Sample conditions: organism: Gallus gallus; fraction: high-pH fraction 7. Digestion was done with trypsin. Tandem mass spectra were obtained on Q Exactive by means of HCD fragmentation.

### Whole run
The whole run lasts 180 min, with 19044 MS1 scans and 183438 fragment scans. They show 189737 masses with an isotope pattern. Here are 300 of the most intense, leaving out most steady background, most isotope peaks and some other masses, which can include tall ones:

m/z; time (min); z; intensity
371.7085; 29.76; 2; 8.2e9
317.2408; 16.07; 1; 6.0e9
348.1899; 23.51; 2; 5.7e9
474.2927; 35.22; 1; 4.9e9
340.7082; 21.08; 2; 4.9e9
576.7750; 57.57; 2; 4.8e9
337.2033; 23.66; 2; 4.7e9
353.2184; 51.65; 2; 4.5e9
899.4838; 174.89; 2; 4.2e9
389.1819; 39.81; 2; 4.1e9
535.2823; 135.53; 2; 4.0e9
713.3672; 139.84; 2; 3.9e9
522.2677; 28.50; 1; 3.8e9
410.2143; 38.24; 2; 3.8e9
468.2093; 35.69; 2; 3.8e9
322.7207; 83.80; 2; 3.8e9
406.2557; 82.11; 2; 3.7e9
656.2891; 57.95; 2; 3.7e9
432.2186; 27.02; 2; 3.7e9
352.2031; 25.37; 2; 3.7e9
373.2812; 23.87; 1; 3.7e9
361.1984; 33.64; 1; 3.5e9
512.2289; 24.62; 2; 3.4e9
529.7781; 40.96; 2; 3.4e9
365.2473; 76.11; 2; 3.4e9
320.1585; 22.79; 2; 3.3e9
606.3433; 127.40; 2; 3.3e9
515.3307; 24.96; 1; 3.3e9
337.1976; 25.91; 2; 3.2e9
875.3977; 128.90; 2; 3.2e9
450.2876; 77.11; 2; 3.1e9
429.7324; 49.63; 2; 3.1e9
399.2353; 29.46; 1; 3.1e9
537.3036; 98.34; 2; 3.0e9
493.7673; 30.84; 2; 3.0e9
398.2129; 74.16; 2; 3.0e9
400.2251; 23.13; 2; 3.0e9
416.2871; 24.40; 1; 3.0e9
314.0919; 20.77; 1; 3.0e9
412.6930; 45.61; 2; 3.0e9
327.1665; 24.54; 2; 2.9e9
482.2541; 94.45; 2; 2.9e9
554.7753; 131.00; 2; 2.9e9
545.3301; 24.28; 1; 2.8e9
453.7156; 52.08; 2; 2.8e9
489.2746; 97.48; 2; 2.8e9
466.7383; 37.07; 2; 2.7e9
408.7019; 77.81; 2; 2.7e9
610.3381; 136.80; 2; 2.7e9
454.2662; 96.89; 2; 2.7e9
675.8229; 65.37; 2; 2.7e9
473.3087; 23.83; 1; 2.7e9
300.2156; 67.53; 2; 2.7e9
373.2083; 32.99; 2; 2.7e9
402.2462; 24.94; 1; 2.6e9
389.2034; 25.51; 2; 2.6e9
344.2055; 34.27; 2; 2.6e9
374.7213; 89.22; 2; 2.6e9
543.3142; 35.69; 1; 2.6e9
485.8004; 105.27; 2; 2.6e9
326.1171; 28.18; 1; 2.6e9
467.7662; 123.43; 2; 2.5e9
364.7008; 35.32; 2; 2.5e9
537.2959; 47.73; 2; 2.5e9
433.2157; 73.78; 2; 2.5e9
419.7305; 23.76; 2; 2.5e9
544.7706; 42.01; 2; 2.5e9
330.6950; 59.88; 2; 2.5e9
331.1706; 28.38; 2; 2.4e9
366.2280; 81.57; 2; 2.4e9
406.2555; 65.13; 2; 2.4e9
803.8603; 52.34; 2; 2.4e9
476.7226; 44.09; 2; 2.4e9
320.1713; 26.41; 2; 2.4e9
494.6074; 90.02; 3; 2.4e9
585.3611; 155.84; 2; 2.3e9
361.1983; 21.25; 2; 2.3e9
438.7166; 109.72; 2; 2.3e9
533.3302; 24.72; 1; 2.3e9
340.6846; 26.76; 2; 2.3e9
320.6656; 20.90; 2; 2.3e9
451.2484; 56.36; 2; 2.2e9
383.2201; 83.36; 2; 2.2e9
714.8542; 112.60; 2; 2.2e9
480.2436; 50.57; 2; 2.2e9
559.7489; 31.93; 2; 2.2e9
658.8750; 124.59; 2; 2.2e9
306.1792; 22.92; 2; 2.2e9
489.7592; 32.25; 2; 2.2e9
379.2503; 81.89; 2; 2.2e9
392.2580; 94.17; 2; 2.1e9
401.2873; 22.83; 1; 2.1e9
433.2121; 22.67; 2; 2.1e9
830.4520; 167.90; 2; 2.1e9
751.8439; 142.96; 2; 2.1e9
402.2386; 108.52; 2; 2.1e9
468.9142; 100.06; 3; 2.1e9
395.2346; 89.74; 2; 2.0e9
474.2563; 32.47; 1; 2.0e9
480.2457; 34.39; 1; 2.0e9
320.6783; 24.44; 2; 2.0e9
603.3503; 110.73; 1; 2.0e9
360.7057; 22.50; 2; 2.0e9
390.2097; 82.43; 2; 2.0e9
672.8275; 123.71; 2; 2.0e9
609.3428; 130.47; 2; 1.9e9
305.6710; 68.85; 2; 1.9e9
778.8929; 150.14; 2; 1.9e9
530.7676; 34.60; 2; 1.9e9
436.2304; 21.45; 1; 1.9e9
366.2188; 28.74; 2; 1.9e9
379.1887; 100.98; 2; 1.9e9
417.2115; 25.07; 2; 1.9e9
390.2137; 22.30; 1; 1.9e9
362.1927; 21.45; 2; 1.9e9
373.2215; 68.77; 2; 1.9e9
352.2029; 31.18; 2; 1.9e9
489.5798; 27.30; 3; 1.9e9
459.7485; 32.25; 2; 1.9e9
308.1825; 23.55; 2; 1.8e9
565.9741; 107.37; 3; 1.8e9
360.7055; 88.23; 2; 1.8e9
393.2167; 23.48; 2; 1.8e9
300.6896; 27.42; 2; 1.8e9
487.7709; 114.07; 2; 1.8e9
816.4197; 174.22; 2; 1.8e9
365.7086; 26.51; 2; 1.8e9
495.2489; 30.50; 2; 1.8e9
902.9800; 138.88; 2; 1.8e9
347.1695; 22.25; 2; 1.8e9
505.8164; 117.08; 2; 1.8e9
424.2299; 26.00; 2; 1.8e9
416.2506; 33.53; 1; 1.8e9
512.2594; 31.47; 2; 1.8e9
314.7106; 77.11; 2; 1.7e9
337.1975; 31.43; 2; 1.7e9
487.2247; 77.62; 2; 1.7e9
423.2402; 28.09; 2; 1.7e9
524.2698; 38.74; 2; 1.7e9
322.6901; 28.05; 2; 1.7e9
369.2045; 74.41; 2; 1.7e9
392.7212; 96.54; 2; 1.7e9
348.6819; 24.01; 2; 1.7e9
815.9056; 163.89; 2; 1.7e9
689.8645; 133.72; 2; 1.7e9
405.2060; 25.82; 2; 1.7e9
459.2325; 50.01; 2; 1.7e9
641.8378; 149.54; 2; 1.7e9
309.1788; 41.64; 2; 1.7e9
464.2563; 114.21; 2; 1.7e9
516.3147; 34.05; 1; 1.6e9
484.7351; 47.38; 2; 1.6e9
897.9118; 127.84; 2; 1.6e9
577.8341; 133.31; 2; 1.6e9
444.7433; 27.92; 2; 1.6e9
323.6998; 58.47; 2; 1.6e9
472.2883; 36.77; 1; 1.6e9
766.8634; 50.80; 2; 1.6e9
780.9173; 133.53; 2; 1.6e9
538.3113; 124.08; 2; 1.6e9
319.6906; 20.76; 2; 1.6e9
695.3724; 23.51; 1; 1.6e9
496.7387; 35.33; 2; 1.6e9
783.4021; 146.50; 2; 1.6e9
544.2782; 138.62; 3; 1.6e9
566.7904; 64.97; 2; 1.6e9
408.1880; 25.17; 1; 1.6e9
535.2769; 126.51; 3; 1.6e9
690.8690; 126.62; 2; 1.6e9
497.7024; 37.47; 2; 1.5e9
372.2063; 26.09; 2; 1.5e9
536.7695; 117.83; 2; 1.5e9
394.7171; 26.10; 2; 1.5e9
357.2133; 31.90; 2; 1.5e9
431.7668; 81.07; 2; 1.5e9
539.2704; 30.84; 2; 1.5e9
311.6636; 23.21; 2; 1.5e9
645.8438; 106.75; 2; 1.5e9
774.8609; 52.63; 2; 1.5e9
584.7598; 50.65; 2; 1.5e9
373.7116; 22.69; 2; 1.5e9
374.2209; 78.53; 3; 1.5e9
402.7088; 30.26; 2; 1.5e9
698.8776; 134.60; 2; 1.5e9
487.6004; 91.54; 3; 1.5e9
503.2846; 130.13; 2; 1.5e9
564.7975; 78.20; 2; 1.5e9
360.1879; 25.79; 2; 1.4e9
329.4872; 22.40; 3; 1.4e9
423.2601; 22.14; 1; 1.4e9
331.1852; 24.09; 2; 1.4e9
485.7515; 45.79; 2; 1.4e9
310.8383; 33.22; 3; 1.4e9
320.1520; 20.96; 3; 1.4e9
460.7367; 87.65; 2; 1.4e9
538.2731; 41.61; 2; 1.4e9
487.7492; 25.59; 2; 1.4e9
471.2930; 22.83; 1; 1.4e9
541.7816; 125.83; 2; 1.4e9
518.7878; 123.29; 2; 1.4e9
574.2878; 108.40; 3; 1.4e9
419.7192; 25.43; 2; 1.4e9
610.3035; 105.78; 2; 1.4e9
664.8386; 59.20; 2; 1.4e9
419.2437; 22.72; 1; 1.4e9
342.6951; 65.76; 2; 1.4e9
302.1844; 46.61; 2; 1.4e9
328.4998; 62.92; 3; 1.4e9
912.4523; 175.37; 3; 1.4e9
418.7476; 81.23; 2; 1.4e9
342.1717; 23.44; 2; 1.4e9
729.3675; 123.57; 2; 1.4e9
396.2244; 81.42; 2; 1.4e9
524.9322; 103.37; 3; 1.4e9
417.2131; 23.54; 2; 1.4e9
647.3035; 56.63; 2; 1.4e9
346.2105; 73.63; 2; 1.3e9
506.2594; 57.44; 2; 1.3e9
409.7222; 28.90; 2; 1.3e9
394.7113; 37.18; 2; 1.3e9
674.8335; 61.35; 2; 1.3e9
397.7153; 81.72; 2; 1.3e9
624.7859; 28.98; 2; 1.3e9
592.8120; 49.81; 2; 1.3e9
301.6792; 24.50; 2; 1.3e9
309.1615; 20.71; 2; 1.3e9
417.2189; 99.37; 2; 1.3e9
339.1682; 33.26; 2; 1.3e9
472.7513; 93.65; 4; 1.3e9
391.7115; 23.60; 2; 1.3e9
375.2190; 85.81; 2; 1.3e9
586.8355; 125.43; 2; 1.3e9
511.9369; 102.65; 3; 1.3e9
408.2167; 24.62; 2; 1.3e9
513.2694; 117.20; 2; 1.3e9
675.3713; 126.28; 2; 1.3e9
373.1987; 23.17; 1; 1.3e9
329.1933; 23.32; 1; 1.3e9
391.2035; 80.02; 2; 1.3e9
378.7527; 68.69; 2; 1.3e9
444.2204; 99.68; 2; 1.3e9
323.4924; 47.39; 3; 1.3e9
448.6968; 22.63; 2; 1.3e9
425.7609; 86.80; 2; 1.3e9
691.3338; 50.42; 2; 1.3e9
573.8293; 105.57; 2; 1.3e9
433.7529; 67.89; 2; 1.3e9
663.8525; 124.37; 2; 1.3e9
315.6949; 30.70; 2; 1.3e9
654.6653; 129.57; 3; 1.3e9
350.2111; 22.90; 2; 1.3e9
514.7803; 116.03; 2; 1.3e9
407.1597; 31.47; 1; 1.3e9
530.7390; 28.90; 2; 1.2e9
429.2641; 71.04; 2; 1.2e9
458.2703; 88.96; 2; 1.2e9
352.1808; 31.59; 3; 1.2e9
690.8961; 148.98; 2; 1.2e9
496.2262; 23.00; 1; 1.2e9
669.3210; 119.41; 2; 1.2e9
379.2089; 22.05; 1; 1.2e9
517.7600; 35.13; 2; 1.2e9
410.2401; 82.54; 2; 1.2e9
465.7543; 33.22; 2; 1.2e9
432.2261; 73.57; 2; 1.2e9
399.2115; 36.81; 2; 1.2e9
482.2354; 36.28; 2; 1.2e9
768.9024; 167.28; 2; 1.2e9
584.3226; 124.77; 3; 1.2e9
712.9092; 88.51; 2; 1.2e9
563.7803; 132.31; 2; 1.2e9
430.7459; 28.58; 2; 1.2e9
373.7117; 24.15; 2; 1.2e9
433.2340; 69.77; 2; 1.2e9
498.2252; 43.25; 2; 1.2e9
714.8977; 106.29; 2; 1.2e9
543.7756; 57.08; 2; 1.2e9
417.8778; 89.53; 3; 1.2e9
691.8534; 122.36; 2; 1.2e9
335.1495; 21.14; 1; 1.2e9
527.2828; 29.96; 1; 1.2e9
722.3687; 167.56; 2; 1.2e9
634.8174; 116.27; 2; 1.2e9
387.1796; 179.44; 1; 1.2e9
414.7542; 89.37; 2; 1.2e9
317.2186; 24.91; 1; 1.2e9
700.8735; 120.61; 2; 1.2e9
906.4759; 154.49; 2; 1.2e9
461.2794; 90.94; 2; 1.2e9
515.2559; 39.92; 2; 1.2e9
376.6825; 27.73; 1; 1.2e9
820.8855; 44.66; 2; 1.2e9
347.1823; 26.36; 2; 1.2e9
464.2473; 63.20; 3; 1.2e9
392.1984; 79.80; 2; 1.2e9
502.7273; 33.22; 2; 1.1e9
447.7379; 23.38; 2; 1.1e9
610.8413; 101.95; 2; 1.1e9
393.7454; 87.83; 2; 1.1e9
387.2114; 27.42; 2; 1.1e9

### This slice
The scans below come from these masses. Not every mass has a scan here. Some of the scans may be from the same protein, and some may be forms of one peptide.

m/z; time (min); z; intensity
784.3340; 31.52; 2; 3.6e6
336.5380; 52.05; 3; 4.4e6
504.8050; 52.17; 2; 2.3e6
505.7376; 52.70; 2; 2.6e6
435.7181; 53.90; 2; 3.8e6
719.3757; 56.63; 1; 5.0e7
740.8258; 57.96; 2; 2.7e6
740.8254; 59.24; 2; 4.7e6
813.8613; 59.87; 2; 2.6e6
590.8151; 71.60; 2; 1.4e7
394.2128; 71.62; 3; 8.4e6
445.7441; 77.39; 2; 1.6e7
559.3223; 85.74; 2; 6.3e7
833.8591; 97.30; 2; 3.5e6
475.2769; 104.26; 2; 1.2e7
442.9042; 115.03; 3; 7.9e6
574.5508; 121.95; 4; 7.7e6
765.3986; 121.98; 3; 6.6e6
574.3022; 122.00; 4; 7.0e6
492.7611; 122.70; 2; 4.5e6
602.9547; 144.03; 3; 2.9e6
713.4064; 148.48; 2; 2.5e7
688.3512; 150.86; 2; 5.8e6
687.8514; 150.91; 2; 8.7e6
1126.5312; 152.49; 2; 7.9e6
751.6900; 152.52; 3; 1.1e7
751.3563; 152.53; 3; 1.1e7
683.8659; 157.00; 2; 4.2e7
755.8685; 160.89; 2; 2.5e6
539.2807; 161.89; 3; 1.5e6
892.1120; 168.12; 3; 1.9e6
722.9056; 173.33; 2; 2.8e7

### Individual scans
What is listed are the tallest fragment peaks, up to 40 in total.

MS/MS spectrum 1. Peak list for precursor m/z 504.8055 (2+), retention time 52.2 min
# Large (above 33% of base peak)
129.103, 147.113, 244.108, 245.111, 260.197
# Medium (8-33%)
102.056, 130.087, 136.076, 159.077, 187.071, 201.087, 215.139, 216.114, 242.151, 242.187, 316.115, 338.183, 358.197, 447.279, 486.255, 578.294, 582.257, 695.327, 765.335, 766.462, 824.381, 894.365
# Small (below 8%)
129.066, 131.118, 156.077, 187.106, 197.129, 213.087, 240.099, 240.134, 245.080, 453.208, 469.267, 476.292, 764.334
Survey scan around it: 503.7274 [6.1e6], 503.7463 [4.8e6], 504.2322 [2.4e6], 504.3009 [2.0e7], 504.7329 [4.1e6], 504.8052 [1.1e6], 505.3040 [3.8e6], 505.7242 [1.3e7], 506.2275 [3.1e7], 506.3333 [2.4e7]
Peptide matches:
* LQALVAAGHK picked at isotope +1	20%
* QLQQLHIK picked at isotope +1	15%
* none of these	65%
From: Spectrin beta chain (SPTBN2, A0A8V0X820), if the peptide is right
Fragment ions, taking the likeliest candidate: [(147.113, "y1"), (129.103, "y1-H2O"), (130.087, "y1-NH3"), (766.462, "y8"), (242.151, "b2")]

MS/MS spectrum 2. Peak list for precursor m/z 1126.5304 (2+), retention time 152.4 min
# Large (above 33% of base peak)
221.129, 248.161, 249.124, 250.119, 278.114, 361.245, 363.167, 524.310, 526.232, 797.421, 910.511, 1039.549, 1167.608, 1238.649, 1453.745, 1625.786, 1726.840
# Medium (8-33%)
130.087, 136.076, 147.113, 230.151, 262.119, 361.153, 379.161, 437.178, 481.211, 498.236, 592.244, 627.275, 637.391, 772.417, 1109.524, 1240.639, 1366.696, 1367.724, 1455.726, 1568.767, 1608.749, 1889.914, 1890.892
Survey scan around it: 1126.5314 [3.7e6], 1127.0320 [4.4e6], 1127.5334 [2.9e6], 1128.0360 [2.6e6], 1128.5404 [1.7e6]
Peptide matches:
* TFNYTGDSQAQELC(+57.02)LYLTK	99%
From: Gamma-tubulin complex component (TUBGCP2, A0A8V0ZR76)
Fragment ions: [(363.167, "b3"), (1625.786, "y14"), (221.129, "a2"), (1238.649, "y10"), (249.124, "b2"), (361.245, "y3"), (524.310, "y4"), (1726.840, "y15"), (797.421, "y6"), (248.161, "y2"), (250.119, "NY-CO internal"), (1453.745, "y12"), (1039.549, "y8"), (1167.608, "y9"), (910.511, "y7"), (526.232, "b4"), (278.114, "NY internal"), (637.391, "y5"), (1366.696, "y11"), (498.236, "a4"), (1568.767, "y13"), (147.113, "y1"), (136.076, "Imm-Y"), (361.153, "NYT-H2O internal"), (627.275, "b5"), (262.119, "FN internal"), (379.161, "NYT internal"), (1889.914, "y16"), (230.151, "y2-H2O"), (130.087, "y1-NH3"), (1608.749, "y14-NH3")]

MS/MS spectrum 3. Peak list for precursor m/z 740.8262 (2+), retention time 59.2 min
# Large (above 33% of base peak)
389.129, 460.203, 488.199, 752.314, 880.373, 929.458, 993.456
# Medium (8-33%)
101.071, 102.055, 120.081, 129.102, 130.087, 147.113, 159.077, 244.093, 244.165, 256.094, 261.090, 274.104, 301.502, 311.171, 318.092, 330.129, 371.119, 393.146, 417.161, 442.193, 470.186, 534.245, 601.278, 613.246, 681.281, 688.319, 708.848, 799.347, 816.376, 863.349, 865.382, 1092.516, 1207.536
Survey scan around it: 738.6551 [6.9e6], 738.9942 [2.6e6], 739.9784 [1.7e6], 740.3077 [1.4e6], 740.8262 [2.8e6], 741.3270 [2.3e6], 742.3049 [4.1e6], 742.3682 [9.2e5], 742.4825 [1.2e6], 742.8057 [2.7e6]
Peptide matches:
* ASDDVLQAM(+15.99)EEEK	99%
From: RNA N(6)-adenosine-methyltransferase METTL16 (METTL16, Q5ZIA0)
Fragment ions: [(993.456, "y8"), (880.373, "y7"), (389.129, "b4"), (752.314, "y6"), (929.458, "y8-CH4SO"), (488.199, "b5"), (460.203, "a5"), (159.077, "b2"), (863.349, "y7-NH3"), (318.092, "SDD internal"), (102.055, "Imm-E"), (681.281, "y5"), (816.376, "y7-CH4SO"), (688.319, "y6-CH4SO"), (470.186, "b5-H2O"), (101.071, "Imm-Q"), (256.094, "b3-H2O"), (1092.516, "y9"), (147.113, "y1"), (129.102, "y1-H2O"), (1207.536, "y10"), (417.161, "SDDV internal"), (274.104, "b3"), (330.129, "DDV internal"), (601.278, "b6"), (534.245, "y4"), (371.119, "b4-H2O"), (130.087, "y1-NH3")]

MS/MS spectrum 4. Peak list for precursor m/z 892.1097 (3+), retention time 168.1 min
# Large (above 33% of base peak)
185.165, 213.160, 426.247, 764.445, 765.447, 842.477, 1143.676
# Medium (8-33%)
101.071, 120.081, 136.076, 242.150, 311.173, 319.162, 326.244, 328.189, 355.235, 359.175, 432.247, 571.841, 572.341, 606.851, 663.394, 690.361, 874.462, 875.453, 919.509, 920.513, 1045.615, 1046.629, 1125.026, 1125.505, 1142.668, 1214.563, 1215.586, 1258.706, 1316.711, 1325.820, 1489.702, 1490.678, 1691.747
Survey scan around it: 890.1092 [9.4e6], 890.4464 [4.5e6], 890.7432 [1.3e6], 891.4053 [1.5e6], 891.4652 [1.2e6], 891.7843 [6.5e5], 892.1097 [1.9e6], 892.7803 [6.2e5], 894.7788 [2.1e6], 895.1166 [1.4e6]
Peptide matches: unidentified

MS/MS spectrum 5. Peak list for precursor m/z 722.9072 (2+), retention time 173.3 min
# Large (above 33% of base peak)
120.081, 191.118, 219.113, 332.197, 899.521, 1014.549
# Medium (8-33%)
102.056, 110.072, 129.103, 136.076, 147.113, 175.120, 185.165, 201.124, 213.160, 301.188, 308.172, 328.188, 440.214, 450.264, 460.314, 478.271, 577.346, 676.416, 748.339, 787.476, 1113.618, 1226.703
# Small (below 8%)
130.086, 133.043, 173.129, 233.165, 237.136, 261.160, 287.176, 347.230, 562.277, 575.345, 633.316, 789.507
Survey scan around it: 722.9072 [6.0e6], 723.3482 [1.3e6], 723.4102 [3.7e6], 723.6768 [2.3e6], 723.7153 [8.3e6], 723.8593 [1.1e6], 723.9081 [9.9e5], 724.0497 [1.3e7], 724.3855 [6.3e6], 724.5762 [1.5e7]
Peptide matches:
* AFLVDPNLDLSIK	99%
From: Gamma-tubulin complex component (TUBGCP2, A0A8V0ZR76)
Fragment ions: [(219.113, "b2"), (899.521, "y8"), (332.197, "b3"), (1014.549, "y9"), (120.081, "Imm-F"), (191.118, "a2"), (1113.618, "y10"), (185.165, "LV-CO internal"), (213.160, "LV internal"), (328.188, "LVD internal"), (147.113, "y1"), (460.314, "y4"), (440.214, "DPNL internal"), (129.103, "y1-H2O"), (450.264, "y8^2"), (1226.703, "y11"), (201.124, "LS internal"), (347.230, "y3"), (575.345, "y5"), (261.160, "FL internal"), (130.086, "y1-NH3"), (173.129, "LS-CO internal"), (233.165, "FL-CO internal")]

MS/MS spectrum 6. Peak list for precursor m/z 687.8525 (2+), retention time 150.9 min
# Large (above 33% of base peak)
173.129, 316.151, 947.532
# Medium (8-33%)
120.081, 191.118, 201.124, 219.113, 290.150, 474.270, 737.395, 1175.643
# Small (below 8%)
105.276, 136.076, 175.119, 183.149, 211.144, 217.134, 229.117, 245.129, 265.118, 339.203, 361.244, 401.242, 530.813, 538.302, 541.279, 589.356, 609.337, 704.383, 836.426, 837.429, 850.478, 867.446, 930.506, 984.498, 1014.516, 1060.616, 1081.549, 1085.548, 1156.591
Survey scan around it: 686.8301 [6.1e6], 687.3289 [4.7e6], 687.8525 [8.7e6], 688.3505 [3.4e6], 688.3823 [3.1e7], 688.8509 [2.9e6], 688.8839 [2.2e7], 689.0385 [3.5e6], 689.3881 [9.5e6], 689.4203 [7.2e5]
Peptide matches:
* FAAAFYDIDTLK	99%
From: Vascular endothelial growth factor D (VEGFD, A0A8V0X8K3)
Fragment ions: [(120.081, "Imm-F"), (219.113, "b2"), (191.118, "a2"), (290.150, "b3"), (867.446, "y7"), (1014.516, "y8"), (1156.591, "y10"), (136.076, "Imm-Y"), (1085.548, "y9"), (704.383, "y6"), (589.356, "y5"), (361.244, "y3")]
Probable second peptide in the scan: SIDLPIQASLYR/2 at m/z 688.38, with y1 175.119, b2 201.124, b3 316.151, y4 538.302, y5 609.337, y6 737.395, y7 850.478, y8 947.532, y9 1060.616, y10 1175.643

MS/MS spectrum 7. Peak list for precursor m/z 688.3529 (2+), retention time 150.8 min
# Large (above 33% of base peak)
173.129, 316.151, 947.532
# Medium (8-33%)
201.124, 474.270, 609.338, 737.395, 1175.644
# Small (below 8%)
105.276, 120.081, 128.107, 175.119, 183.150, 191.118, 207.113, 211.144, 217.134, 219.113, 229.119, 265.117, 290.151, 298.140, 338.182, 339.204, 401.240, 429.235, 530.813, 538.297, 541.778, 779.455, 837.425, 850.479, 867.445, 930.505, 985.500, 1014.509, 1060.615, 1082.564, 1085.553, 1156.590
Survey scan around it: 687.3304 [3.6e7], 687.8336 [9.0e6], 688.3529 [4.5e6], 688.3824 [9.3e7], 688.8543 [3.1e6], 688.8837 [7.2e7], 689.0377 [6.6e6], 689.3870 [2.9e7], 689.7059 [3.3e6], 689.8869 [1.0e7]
Peptide matches:
* FAAAFYDIDTLK picked at isotope +1	70%
* none of these	30%
From: Vascular endothelial growth factor D (VEGFD, A0A8V0X8K3), if the peptide is right
Fragment ions: [(120.081, "Imm-F"), (219.113, "b2"), (191.118, "a2"), (290.151, "b3"), (867.445, "y7"), (1014.509, "y8"), (1085.553, "y9"), (1156.590, "y10")]

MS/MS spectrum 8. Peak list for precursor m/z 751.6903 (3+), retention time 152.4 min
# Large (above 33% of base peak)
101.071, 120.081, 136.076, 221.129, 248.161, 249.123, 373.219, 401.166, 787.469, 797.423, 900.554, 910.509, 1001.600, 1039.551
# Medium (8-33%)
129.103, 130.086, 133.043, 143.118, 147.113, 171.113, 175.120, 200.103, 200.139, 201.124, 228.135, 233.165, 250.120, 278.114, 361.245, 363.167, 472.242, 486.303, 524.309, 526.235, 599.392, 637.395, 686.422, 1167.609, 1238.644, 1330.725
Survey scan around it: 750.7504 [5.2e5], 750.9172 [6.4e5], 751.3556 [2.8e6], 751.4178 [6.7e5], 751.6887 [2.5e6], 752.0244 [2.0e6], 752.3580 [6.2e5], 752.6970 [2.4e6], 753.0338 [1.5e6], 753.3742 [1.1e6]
Peptide matches:
* TFNYTGDSQAQELC(+57.02)LYLTK picked at isotope +1	99%
From: Gamma-tubulin complex component (TUBGCP2, A0A8V0ZR76)
Fragment ions: [(221.129, "a2"), (120.081, "Imm-F"), (1039.551, "y8"), (797.423, "y6"), (136.076, "Imm-Y"), (910.509, "y7"), (248.161, "y2"), (249.123, "b2"), (101.071, "Imm-Q"), (147.113, "y1"), (361.245, "y3"), (524.309, "y4"), (363.167, "b3"), (129.103, "y1-H2O"), (1167.609, "y9"), (637.395, "y5"), (526.235, "b4"), (1238.644, "y10"), (250.120, "NY-CO internal"), (130.086, "y1-NH3"), (200.103, "QA internal"), (133.043, "Imm-C(cam)"), (278.114, "NY internal")]

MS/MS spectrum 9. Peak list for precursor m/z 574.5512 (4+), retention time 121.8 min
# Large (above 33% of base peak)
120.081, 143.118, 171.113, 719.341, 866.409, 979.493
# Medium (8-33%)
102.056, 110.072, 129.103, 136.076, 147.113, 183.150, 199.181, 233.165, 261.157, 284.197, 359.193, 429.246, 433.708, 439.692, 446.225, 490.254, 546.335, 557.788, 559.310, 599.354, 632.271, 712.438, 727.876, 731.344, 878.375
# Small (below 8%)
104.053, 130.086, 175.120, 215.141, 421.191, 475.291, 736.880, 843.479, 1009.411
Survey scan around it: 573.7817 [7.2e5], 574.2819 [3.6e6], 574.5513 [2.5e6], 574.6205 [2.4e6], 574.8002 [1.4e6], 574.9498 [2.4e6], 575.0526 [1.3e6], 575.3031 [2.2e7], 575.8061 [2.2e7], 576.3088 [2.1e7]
Peptide matches:
* LLAEHADNLHLTSGFEATINK picked at isotope +1	90%
From: Gamma-tubulin complex component (TUBGCP2, A0A8V0ZR76)
Fragment ions: [(120.081, "Imm-F"), (359.193, "LTSG internal"), (261.157, "y2"), (110.072, "Imm-H"), (129.103, "y1-H2O"), (147.113, "y1"), (199.181, "a2"), (727.876, "b14-H2O^2"), (546.335, "y5"), (102.056, "Imm-E"), (557.788, "b10^2"), (475.291, "y4"), (736.880, "b14^2"), (130.086, "y1-NH3")]

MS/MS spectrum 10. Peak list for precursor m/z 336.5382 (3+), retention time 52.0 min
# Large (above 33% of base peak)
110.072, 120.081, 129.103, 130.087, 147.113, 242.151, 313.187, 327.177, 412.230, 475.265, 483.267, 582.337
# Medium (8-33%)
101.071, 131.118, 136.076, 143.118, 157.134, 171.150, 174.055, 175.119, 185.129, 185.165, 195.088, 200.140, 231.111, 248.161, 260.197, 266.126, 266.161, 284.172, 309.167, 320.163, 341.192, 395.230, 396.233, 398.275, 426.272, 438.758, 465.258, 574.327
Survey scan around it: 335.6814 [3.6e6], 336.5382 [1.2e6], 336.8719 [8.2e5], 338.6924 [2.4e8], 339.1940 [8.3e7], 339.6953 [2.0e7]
Peptide matches:
* LQALVAAGHK	99%
From: Spectrin beta chain (SPTBN2, A0A8V0X820)
Fragment ions: [(483.267, "y5"), (313.187, "b3"), (129.103, "y1-H2O"), (147.113, "y1"), (412.230, "y4"), (130.087, "y1-NH3"), (110.072, "Imm-H"), (242.151, "b2"), (582.337, "y6"), (157.134, "AL-CO internal"), (341.192, "y3"), (185.129, "AL internal"), (426.272, "b4"), (195.088, "GH internal"), (266.126, "AGH internal"), (101.071, "Imm-Q"), (284.172, "y2"), (398.275, "a4"), (266.161, "y2-H2O")]

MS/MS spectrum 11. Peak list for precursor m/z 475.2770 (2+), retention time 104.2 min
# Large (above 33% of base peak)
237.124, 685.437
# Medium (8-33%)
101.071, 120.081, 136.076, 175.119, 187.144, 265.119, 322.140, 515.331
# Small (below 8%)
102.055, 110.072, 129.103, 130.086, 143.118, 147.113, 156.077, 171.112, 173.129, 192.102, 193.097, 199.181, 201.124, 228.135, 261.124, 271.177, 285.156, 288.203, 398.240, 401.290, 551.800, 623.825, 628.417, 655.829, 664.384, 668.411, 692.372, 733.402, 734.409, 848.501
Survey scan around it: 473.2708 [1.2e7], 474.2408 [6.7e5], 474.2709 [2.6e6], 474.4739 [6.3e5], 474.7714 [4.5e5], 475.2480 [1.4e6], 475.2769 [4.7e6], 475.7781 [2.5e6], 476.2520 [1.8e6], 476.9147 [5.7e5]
Peptide matches:
* TYGLNLLR	30%
* TYLGNLLR	20%
* TYIGNLLR	20%
* none of these	30%
Fragment ions, taking the likeliest candidate: [(237.124, "a2"), (685.437, "y6"), (136.076, "Imm-Y"), (515.331, "y4"), (175.119, "y1"), (265.119, "b2"), (322.140, "b3"), (628.417, "y5"), (848.501, "y7"), (285.156, "GLN internal"), (143.118, "GL-CO internal"), (288.203, "y2"), (401.290, "y3"), (398.240, "GLNL internal"), (271.177, "y2-NH3"), (228.135, "LN internal"), (668.411, "y6-NH3"), (171.112, "GL internal")]

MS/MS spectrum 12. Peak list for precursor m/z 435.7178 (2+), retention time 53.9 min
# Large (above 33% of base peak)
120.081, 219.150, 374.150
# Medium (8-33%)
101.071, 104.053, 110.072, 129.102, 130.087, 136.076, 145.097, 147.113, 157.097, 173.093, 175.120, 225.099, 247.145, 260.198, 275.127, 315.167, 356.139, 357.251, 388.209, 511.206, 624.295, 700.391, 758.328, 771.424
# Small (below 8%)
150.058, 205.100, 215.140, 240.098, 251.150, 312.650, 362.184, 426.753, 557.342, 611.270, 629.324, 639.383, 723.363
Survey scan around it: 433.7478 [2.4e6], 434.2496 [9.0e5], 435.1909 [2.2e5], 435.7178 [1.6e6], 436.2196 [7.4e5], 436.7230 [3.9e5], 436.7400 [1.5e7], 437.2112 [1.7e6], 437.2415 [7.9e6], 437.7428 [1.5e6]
Peptide matches:
* FVIHHSM	98%
From: ATP-dependent DNA helicase (RECQL, A0A8V0YLM0)
Fragment ions: [(120.081, "Imm-F"), (219.150, "a2"), (374.150, "y3"), (110.072, "Imm-H"), (624.295, "y5"), (511.206, "y4"), (388.209, "IHH internal"), (247.145, "b2"), (356.139, "y3-H2O"), (275.127, "HH internal"), (225.099, "HS internal"), (104.053, "Imm-M"), (251.150, "IH internal"), (723.363, "y6"), (150.058, "y1"), (312.650, "y5^2"), (362.184, "y6^2")]

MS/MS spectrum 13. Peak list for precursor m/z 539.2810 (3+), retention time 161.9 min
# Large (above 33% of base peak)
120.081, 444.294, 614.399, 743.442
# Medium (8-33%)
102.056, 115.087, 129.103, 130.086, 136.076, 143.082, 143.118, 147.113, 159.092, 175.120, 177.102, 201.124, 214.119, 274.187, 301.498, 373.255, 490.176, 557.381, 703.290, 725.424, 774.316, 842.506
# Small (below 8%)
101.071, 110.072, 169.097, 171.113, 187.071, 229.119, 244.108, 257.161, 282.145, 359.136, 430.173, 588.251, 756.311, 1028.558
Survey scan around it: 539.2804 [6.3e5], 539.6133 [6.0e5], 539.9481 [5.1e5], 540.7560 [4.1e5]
Peptide matches:
* AAAMGWDAVEGIAVVR	99%
From: RNA N(6)-adenosine-methyltransferase METTL16 (METTL16, Q5ZIA0)
Fragment ions: [(743.442, "y7"), (444.294, "y4"), (614.399, "y6"), (175.120, "y1"), (214.119, "b3"), (373.255, "y3"), (274.187, "y2"), (143.118, "AV-CO internal"), (143.082, "b2"), (115.087, "a2"), (102.056, "Imm-E"), (842.506, "y8"), (159.092, "Imm-W"), (201.124, "VE-CO internal"), (774.316, "b8"), (703.290, "b7"), (557.381, "y5"), (490.176, "MGWD internal"), (725.424, "y7-H2O"), (171.113, "AV internal"), (588.251, "b6"), (257.161, "y2-NH3"), (1028.558, "y10"), (756.311, "b8-H2O"), (187.071, "DA internal"), (430.173, "GWDA internal"), (359.136, "GWD internal"), (229.119, "VE internal"), (244.108, "GW internal")]

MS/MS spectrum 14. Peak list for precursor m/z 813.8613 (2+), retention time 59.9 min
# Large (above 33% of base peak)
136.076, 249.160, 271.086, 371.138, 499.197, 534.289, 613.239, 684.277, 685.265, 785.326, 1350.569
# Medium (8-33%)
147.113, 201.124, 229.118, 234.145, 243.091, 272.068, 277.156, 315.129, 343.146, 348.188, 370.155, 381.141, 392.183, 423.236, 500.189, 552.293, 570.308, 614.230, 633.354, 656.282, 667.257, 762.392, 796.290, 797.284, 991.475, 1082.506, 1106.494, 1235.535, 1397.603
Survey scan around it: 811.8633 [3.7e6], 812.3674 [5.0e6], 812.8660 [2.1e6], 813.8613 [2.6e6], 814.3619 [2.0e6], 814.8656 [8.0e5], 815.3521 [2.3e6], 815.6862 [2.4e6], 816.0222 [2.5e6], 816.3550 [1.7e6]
Peptide matches:
* YIDEDNDEVSVNSK	99%
From: Next to BRCA1 gene 1 protein (NBR1, E1C6F8)
Fragment ions: [(249.160, "a2"), (136.076, "Imm-Y"), (1350.569, "y12"), (534.289, "y5"), (348.188, "y3"), (277.156, "b2"), (1106.494, "y10"), (991.475, "y9"), (234.145, "y2"), (762.392, "y7"), (392.183, "b3"), (633.354, "y6"), (1235.535, "y11"), (147.113, "y1")]

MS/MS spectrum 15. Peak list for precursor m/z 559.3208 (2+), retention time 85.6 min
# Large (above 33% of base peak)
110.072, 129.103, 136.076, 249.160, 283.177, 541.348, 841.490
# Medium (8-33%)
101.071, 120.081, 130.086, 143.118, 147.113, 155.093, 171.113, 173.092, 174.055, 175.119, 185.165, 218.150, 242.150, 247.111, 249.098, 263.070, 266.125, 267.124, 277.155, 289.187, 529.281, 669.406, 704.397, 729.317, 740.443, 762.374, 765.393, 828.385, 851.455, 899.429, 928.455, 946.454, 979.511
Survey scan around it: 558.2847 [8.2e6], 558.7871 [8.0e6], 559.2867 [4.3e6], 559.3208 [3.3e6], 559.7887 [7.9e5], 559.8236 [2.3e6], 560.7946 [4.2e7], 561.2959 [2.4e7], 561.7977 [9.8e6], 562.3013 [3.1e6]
Peptide matches:
* YITAQPLVGR	99%
From: Gamma-tubulin complex component (TUBGCP2, A0A8V0ZR76)
Fragment ions: [(841.490, "y8"), (136.076, "Imm-Y"), (249.160, "a2"), (541.348, "y5"), (740.443, "y7"), (277.155, "b2"), (669.406, "y6"), (175.119, "y1"), (173.092, "TA internal"), (101.071, "Imm-Q")]

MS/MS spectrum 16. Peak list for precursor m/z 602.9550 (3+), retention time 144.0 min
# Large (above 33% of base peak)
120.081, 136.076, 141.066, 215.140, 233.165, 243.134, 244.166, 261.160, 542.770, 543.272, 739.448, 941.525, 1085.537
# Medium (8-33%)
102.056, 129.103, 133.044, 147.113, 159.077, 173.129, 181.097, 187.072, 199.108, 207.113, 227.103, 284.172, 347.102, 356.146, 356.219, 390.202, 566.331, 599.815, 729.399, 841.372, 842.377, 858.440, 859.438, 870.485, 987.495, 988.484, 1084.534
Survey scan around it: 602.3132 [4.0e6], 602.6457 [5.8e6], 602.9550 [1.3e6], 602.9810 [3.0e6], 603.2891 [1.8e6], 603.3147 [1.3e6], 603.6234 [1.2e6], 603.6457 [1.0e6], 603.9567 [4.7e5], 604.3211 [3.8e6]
Peptide matches:
* ADSFDAC(+57.02)VAMGTALLHK	90%
From: Spectrin beta chain (SPTBN2, A0A8V0X820)
Fragment ions: [(120.081, "Imm-F"), (941.525, "y9"), (739.448, "y7"), (187.072, "b2"), (870.485, "y8"), (159.077, "a2"), (284.172, "y2"), (129.103, "y1-H2O"), (147.113, "y1"), (133.044, "Imm-C(cam)"), (347.102, "DAC(+57.02) internal")]

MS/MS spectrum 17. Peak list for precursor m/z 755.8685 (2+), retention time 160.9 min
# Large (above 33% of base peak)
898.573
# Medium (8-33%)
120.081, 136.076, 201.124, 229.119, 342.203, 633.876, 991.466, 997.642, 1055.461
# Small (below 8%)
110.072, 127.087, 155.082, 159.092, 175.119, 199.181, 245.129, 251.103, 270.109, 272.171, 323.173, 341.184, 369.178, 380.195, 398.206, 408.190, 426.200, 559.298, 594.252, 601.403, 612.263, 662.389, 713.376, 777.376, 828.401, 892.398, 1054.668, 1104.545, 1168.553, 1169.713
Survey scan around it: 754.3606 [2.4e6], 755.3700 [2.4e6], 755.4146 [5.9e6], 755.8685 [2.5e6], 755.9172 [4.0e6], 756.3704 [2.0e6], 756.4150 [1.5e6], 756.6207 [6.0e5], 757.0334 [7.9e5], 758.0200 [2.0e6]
Peptide matches:
* DLLLYDAM(+15.99)PWTR picked at isotope +1	90%
From: Beta-2-syntrophin (SNTB2, A0A8V0XWK5)
Fragment ions: [(229.119, "b2"), (342.203, "b3"), (201.124, "a2"), (1055.461, "y8"), (136.076, "Imm-Y"), (991.466, "y8-CH4SO"), (175.119, "y1"), (892.398, "y7"), (559.298, "y4"), (1104.545, "y9-CH4SO"), (828.401, "y7-CH4SO"), (159.092, "Imm-W"), (1168.553, "y9"), (777.376, "y6"), (713.376, "y6-CH4SO")]

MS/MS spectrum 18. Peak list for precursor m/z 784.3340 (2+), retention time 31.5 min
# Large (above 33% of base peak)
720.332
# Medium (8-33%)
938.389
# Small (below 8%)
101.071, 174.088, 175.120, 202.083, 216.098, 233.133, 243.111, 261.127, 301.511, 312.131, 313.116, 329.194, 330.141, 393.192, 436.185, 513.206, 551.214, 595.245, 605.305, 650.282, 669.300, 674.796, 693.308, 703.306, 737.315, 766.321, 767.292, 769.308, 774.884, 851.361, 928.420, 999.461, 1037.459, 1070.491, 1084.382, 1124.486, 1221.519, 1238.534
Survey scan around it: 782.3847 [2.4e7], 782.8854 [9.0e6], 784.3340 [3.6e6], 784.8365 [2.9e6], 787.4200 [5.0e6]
Peptide matches:
* NSQNSVSNSVDC(+57.02)EK	99%
From: RNA N(6)-adenosine-methyltransferase METTL16 (METTL16, Q5ZIA0)
Fragment ions: [(938.389, "y8"), (1238.534, "y11"), (1124.486, "y10"), (101.071, "Imm-Q"), (551.214, "y4"), (1037.459, "y9"), (330.141, "b3"), (737.315, "y6"), (851.361, "y7"), (436.185, "y3"), (312.131, "b3-H2O"), (202.083, "b2"), (313.116, "b3-NH3"), (650.282, "y5"), (1221.519, "y11-NH3"), (174.088, "a2"), (674.796, "y12-H2O^2"), (513.206, "b5-H2O")]

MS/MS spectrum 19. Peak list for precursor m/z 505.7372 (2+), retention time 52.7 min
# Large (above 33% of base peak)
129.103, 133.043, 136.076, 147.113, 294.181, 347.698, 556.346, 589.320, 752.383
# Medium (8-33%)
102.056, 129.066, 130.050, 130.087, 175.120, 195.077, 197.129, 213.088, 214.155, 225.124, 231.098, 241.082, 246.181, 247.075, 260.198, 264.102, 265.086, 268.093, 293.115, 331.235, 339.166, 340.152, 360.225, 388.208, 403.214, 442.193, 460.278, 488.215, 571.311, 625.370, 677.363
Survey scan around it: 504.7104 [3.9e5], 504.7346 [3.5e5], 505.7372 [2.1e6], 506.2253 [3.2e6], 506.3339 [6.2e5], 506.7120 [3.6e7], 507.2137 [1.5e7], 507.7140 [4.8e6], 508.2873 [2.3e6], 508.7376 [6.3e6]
Peptide matches:
* EEYEEALK	99%
From: Next to BRCA1 gene 1 protein (NBR1, E1C6F8)
Fragment ions: [(136.076, "Imm-Y"), (147.113, "y1"), (752.383, "y6"), (129.103, "y1-H2O"), (589.320, "y5"), (102.056, "a1"), (130.087, "y1-NH3"), (460.278, "y4"), (241.082, "b2-H2O"), (231.098, "a2"), (571.311, "y5-H2O"), (331.235, "y3"), (260.198, "y2")]

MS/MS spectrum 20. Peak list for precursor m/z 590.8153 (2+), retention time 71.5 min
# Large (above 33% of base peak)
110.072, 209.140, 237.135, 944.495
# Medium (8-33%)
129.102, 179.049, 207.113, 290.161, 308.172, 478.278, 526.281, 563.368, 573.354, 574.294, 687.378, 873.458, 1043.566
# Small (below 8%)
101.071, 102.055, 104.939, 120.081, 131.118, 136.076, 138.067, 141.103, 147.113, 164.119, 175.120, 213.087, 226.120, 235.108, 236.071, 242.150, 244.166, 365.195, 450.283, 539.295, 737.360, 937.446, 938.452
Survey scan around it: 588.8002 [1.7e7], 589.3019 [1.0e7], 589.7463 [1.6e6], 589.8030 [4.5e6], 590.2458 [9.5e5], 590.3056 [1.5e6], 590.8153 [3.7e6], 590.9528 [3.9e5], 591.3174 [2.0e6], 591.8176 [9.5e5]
Peptide matches:
* HVAWLAEQAR	99%
From: Beta-2-syntrophin (SNTB2, A0A8V0XWK5)
Fragment ions: [(944.495, "y8"), (209.140, "a2"), (110.072, "Imm-H"), (237.135, "b2"), (873.458, "y7"), (1043.566, "y9"), (290.161, "b3-H2O"), (308.172, "b3"), (687.378, "y6"), (574.294, "y5"), (101.071, "Imm-Q"), (175.120, "y1"), (102.055, "Imm-E")]

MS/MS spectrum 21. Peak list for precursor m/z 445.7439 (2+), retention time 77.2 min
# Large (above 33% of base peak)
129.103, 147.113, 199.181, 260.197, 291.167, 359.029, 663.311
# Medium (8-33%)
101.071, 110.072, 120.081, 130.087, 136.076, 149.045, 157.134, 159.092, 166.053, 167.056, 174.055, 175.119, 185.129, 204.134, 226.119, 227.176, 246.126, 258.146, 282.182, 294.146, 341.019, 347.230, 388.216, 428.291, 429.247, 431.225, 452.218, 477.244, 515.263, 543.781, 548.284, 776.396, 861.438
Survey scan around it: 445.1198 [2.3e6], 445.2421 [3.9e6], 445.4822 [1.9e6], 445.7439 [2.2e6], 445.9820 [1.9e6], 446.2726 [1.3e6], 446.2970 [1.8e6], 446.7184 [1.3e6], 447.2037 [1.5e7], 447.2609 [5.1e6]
Peptide matches:
* LIDAWSGK picked at isotope +1	99%
From: ATP-dependent DNA helicase (RECQL, A0A8V0YLM0)
Fragment ions: [(199.181, "a2"), (663.311, "y6"), (147.113, "y1"), (129.103, "y1-H2O"), (291.167, "y3"), (159.092, "Imm-W"), (130.087, "y1-NH3"), (776.396, "y7"), (548.284, "y5"), (204.134, "y2"), (477.244, "y4"), (227.176, "b2")]

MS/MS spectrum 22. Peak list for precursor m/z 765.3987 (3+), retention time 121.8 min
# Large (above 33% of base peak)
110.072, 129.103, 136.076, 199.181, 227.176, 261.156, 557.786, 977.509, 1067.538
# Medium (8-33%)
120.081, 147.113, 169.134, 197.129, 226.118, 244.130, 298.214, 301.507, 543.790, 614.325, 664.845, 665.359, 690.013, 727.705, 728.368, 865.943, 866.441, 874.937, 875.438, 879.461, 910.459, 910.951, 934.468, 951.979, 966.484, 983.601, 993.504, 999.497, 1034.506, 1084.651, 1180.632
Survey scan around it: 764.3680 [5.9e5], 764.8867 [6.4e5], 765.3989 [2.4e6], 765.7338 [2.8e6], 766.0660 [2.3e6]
Peptide matches:
* LLAEHADNLHLTSGFEATINK	99%
From: Gamma-tubulin complex component (TUBGCP2, A0A8V0ZR76)
Fragment ions: [(110.072, "Imm-H"), (1067.538, "y10"), (199.181, "a2"), (977.509, "b9"), (261.156, "y2"), (227.176, "b2"), (557.786, "b10^2"), (129.103, "y1-H2O"), (120.081, "Imm-F"), (147.113, "y1"), (1180.632, "y11"), (934.468, "y17^2"), (966.484, "y9"), (875.438, "b16^2+i"), (1034.506, "y19^2"), (951.979, "b18-H2O^2"), (866.441, "y16^2+i"), (690.013, "y19^3"), (298.214, "b3"), (614.325, "b11^2"), (664.845, "b12^2"), (728.368, "b14-NH3^2"), (910.459, "b17^2"), (244.130, "y2-NH3"), (865.943, "y16^2"), (874.937, "b16^2"), (727.705, "y20^3"), (879.461, "y8")]

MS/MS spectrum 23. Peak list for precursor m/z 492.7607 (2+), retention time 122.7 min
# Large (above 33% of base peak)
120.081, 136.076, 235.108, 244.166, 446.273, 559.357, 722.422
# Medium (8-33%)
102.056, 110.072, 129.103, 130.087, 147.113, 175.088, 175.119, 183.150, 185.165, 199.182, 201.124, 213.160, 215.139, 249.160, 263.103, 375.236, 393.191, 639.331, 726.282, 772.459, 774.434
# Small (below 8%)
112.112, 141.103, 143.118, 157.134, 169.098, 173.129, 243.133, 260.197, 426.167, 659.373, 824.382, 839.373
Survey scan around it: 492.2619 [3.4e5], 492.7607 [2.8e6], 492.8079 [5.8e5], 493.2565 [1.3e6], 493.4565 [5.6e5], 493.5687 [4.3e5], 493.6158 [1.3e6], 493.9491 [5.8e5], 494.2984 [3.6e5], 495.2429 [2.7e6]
Peptide matches:
* FDYLASLR	70%
* DFYALSLR	30%
From: Adhesion G protein-coupled receptor A3 (ADGRA3, Q8IWK6, Homo sapiens), if the peptide is right
Fragment ions, taking the likeliest candidate: [(136.076, "Imm-Y"), (235.108, "a2"), (120.081, "Imm-F"), (722.422, "y6"), (446.273, "y4"), (559.357, "y5"), (175.119, "y1"), (263.103, "b2"), (375.236, "y3"), (201.124, "SL internal"), (173.129, "SL-CO internal"), (426.167, "b3")]

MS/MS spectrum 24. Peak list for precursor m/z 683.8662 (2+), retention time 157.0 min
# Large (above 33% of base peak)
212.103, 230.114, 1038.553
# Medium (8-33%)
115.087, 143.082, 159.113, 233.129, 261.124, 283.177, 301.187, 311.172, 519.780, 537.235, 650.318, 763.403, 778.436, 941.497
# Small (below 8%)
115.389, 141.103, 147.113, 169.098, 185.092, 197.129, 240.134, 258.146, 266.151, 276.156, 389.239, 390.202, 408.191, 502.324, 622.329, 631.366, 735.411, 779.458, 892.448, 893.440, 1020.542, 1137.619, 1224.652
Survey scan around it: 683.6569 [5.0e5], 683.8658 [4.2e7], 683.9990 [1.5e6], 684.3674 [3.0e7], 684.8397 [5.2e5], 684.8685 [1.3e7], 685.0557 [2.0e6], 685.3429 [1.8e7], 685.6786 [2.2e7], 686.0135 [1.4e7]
Peptide matches:
* AASVPYFEILEK	99%
From: Gamma-tubulin complex component (TUBGCP2, A0A8V0ZR76)
Fragment ions: [(1038.553, "y8"), (212.103, "b3-H2O"), (230.114, "b3"), (519.780, "y8^2"), (311.172, "b4-H2O"), (143.082, "b2"), (537.235, "PYFE internal"), (650.318, "PYFEI internal"), (778.436, "y6"), (941.497, "y7"), (763.403, "PYFEIL internal"), (115.087, "a2"), (233.129, "PY-CO internal"), (261.124, "PY internal"), (502.324, "y4"), (389.239, "y3"), (1224.652, "y10"), (631.366, "y5"), (408.191, "PYF internal"), (390.202, "FEI internal"), (147.113, "y1"), (276.156, "y2"), (258.146, "y2-H2O"), (1137.619, "y9"), (197.129, "VP internal"), (1020.542, "y8-H2O")]

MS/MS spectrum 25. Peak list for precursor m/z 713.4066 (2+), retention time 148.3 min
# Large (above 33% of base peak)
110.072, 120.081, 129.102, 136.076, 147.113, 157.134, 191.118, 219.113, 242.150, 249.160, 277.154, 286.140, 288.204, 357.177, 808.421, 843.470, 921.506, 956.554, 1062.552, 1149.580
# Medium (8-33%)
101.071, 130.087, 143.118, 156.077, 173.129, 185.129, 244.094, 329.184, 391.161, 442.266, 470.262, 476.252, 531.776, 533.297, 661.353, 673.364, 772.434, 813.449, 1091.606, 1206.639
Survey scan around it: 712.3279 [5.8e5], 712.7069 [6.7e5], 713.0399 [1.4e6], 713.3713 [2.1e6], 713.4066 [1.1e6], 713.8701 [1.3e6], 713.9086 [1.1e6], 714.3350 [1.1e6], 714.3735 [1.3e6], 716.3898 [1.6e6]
Peptide matches:
* LGDAILAVNGVDLR	99%
From: Beta-2-syntrophin (SNTB2, A0A8V0XWK5)
Fragment ions: [(956.554, "y9"), (357.177, "b4"), (843.470, "y8"), (286.140, "b3"), (288.204, "y2"), (772.434, "y7"), (442.266, "a5"), (329.184, "a4"), (244.094, "GDA internal"), (673.364, "y6"), (470.262, "b5"), (143.118, "a2")]

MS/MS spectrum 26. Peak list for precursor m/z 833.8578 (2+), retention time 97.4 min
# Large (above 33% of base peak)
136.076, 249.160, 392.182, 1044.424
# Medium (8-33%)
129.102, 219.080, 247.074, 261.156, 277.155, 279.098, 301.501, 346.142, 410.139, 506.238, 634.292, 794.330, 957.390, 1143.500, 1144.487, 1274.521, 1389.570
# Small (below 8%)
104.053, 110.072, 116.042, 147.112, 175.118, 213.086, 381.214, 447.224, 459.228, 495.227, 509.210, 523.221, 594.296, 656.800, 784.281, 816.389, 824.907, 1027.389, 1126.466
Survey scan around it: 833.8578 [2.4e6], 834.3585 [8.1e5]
Peptide matches:
* LYDMVSYC(+57.02)QNMNK picked at isotope +1	99%
From: ATP-dependent DNA helicase (RECQL, A0A8V0YLM0)
Fragment ions: [(392.182, "b3"), (1044.424, "y8"), (249.160, "a2"), (136.076, "Imm-Y"), (1143.500, "y9"), (957.390, "y7"), (277.155, "b2"), (1389.570, "y11"), (794.330, "y6"), (247.074, "DM internal"), (410.139, "YDM internal"), (346.142, "DMV internal"), (506.238, "y4"), (261.156, "y2"), (1274.521, "b10"), (279.098, "YD internal"), (129.102, "y1-H2O"), (634.292, "y5"), (219.080, "DM-CO internal"), (495.227, "a4"), (104.053, "Imm-M"), (1027.389, "y8-NH3"), (147.112, "y1"), (523.221, "b4"), (509.210, "YDMV internal"), (1126.466, "y9-NH3")]

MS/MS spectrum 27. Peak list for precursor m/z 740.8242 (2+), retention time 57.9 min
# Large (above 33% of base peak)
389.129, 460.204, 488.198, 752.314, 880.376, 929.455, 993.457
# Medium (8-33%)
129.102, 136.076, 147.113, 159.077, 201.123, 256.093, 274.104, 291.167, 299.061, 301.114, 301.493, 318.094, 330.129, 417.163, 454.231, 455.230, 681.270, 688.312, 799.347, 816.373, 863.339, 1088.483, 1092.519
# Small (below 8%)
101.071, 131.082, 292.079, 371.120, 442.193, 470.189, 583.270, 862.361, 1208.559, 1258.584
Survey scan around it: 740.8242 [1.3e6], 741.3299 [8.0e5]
Same precursor as scan 3. The peaks in common include scan 3's b4, b5, y1, y5, y6, y7, y8 and y9.
Peptide matches:
* ASDDVLQAM(+15.99)EEEK	99%
From: RNA N(6)-adenosine-methyltransferase METTL16 (METTL16, Q5ZIA0)
Fragment ions: [(993.457, "y8"), (389.129, "b4"), (880.376, "y7"), (752.314, "y6"), (929.455, "y8-CH4SO"), (488.198, "b5"), (460.204, "a5"), (159.077, "b2"), (863.339, "y7-NH3"), (147.113, "y1"), (318.094, "SDD internal"), (681.270, "y5"), (417.163, "SDDV internal"), (129.102, "y1-H2O"), (688.312, "y6-CH4SO"), (1092.519, "y9"), (256.093, "b3-H2O"), (816.373, "y7-CH4SO"), (274.104, "b3"), (330.129, "DDV internal"), (131.082, "a2"), (470.189, "b5-H2O"), (1258.584, "y11-CH4SO"), (101.071, "Imm-Q"), (583.270, "b6-H2O"), (371.120, "b4-H2O"), (862.361, "y7-H2O")]

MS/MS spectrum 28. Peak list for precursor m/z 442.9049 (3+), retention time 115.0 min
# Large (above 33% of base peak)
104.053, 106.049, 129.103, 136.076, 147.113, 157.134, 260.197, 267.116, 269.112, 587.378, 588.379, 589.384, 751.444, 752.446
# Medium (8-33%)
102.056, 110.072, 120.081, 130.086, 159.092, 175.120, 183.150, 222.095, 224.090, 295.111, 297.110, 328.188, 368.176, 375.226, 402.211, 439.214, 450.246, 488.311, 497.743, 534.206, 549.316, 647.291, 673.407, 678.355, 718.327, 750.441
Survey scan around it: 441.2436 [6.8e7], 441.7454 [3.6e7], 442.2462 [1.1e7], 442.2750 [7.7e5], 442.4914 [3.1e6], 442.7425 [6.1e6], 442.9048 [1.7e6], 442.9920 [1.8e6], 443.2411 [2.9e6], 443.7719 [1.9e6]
Peptide matches:
* MHVAPLEVQFR	98%
From: Adhesion G protein-coupled receptor A3 (ADGRA3, Q8IWK6, Homo sapiens)
Fragment ions: [(104.053, "Imm-M"), (102.056, "Imm-E"), (549.316, "y4"), (439.214, "b4"), (450.246, "y3"), (120.081, "Imm-F"), (678.355, "y5"), (368.176, "b3"), (175.120, "y1"), (110.072, "Imm-H")]

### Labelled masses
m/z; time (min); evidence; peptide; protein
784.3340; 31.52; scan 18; NSQNSVSNSVDC(+57.02)EK; METTL16
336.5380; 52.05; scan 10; LQALVAAGHK; SPTBN2
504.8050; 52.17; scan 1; LQALVAAGHK picked at isotope +1 (only a guess); SPTBN2, if the peptide is right
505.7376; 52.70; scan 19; EEYEEALK; NBR1
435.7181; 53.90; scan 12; FVIHHSM; RECQL
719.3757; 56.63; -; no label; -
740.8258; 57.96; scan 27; ASDDVLQAM(+15.99)EEEK; METTL16
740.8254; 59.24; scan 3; ASDDVLQAM(+15.99)EEEK; METTL16
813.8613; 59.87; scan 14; YIDEDNDEVSVNSK; NBR1
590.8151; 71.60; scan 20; HVAWLAEQAR; SNTB2
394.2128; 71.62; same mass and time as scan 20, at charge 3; HVAWLAEQAR; SNTB2
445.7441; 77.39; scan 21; LIDAWSGK picked at isotope +1; RECQL
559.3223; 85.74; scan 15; YITAQPLVGR; TUBGCP2
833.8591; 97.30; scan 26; LYDMVSYC(+57.02)QNMNK picked at isotope +1; RECQL
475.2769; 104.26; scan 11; TYGLNLLR (only a guess); -
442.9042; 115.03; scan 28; MHVAPLEVQFR; ADGRA3
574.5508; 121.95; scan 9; LLAEHADNLHLTSGFEATINK picked at isotope +1; TUBGCP2
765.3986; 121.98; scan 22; LLAEHADNLHLTSGFEATINK; TUBGCP2
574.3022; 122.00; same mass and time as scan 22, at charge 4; LLAEHADNLHLTSGFEATINK; TUBGCP2
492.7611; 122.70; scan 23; FDYLASLR (uncertain); ADGRA3, if the peptide is right
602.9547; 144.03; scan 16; ADSFDAC(+57.02)VAMGTALLHK; SPTBN2
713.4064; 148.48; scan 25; LGDAILAVNGVDLR; SNTB2
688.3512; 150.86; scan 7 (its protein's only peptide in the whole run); FAAAFYDIDTLK picked at isotope +1 (uncertain); VEGFD, if the peptide is right (rests on one peptide)
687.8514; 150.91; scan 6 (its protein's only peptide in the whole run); FAAAFYDIDTLK; VEGFD (rests on one peptide)
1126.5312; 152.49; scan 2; TFNYTGDSQAQELC(+57.02)LYLTK; TUBGCP2
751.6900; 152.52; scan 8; TFNYTGDSQAQELC(+57.02)LYLTK picked at isotope +1; TUBGCP2
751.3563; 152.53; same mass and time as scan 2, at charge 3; TFNYTGDSQAQELC(+57.02)LYLTK; TUBGCP2
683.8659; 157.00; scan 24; AASVPYFEILEK; TUBGCP2
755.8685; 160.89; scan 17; DLLLYDAM(+15.99)PWTR picked at isotope +1; SNTB2
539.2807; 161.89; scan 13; AAAMGWDAVEGIAVVR; METTL16
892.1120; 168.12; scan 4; no label; -
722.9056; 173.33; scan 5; AFLVDPNLDLSIK; TUBGCP2

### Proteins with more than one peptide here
- Scans 2, 5, 8, 9, 15, 22 and 24: 5 peptides of Gamma-tubulin complex component (TUBGCP2, A0A8V0ZR76). These scans cover residues 284-293, 297-309, 415-445 and 859-879 of its 947 residues.
- Scans 3, 13, 18 and 27: 3 peptides of RNA N(6)-adenosine-methyltransferase METTL16 (METTL16, Q5ZIA0). These scans cover residues 328-343 and 398-424 of its 558 residues.
- Scans 10 and 16: 2 peptides of Spectrin beta chain (SPTBN2, A0A8V0X820). These scans cover residues 1259-1268 and 1986-2002 of its 2320 residues. Scan 1 may belong here too.
- Scans 12, 21 and 26: 3 peptides of ATP-dependent DNA helicase (RECQL, A0A8V0YLM0). These scans cover residues 385-391, 440-452 and 515-522 of its 661 residues.
- Scans 14 and 19: 2 peptides of Next to BRCA1 gene 1 protein (NBR1, E1C6F8). These scans cover residues 48-69 of its 928 residues.
- Scans 17, 20 and 25: 3 peptides of Beta-2-syntrophin (SNTB2, A0A8V0XWK5). These scans cover residues 115-128, 280-289 and 308-319 of its 491 residues.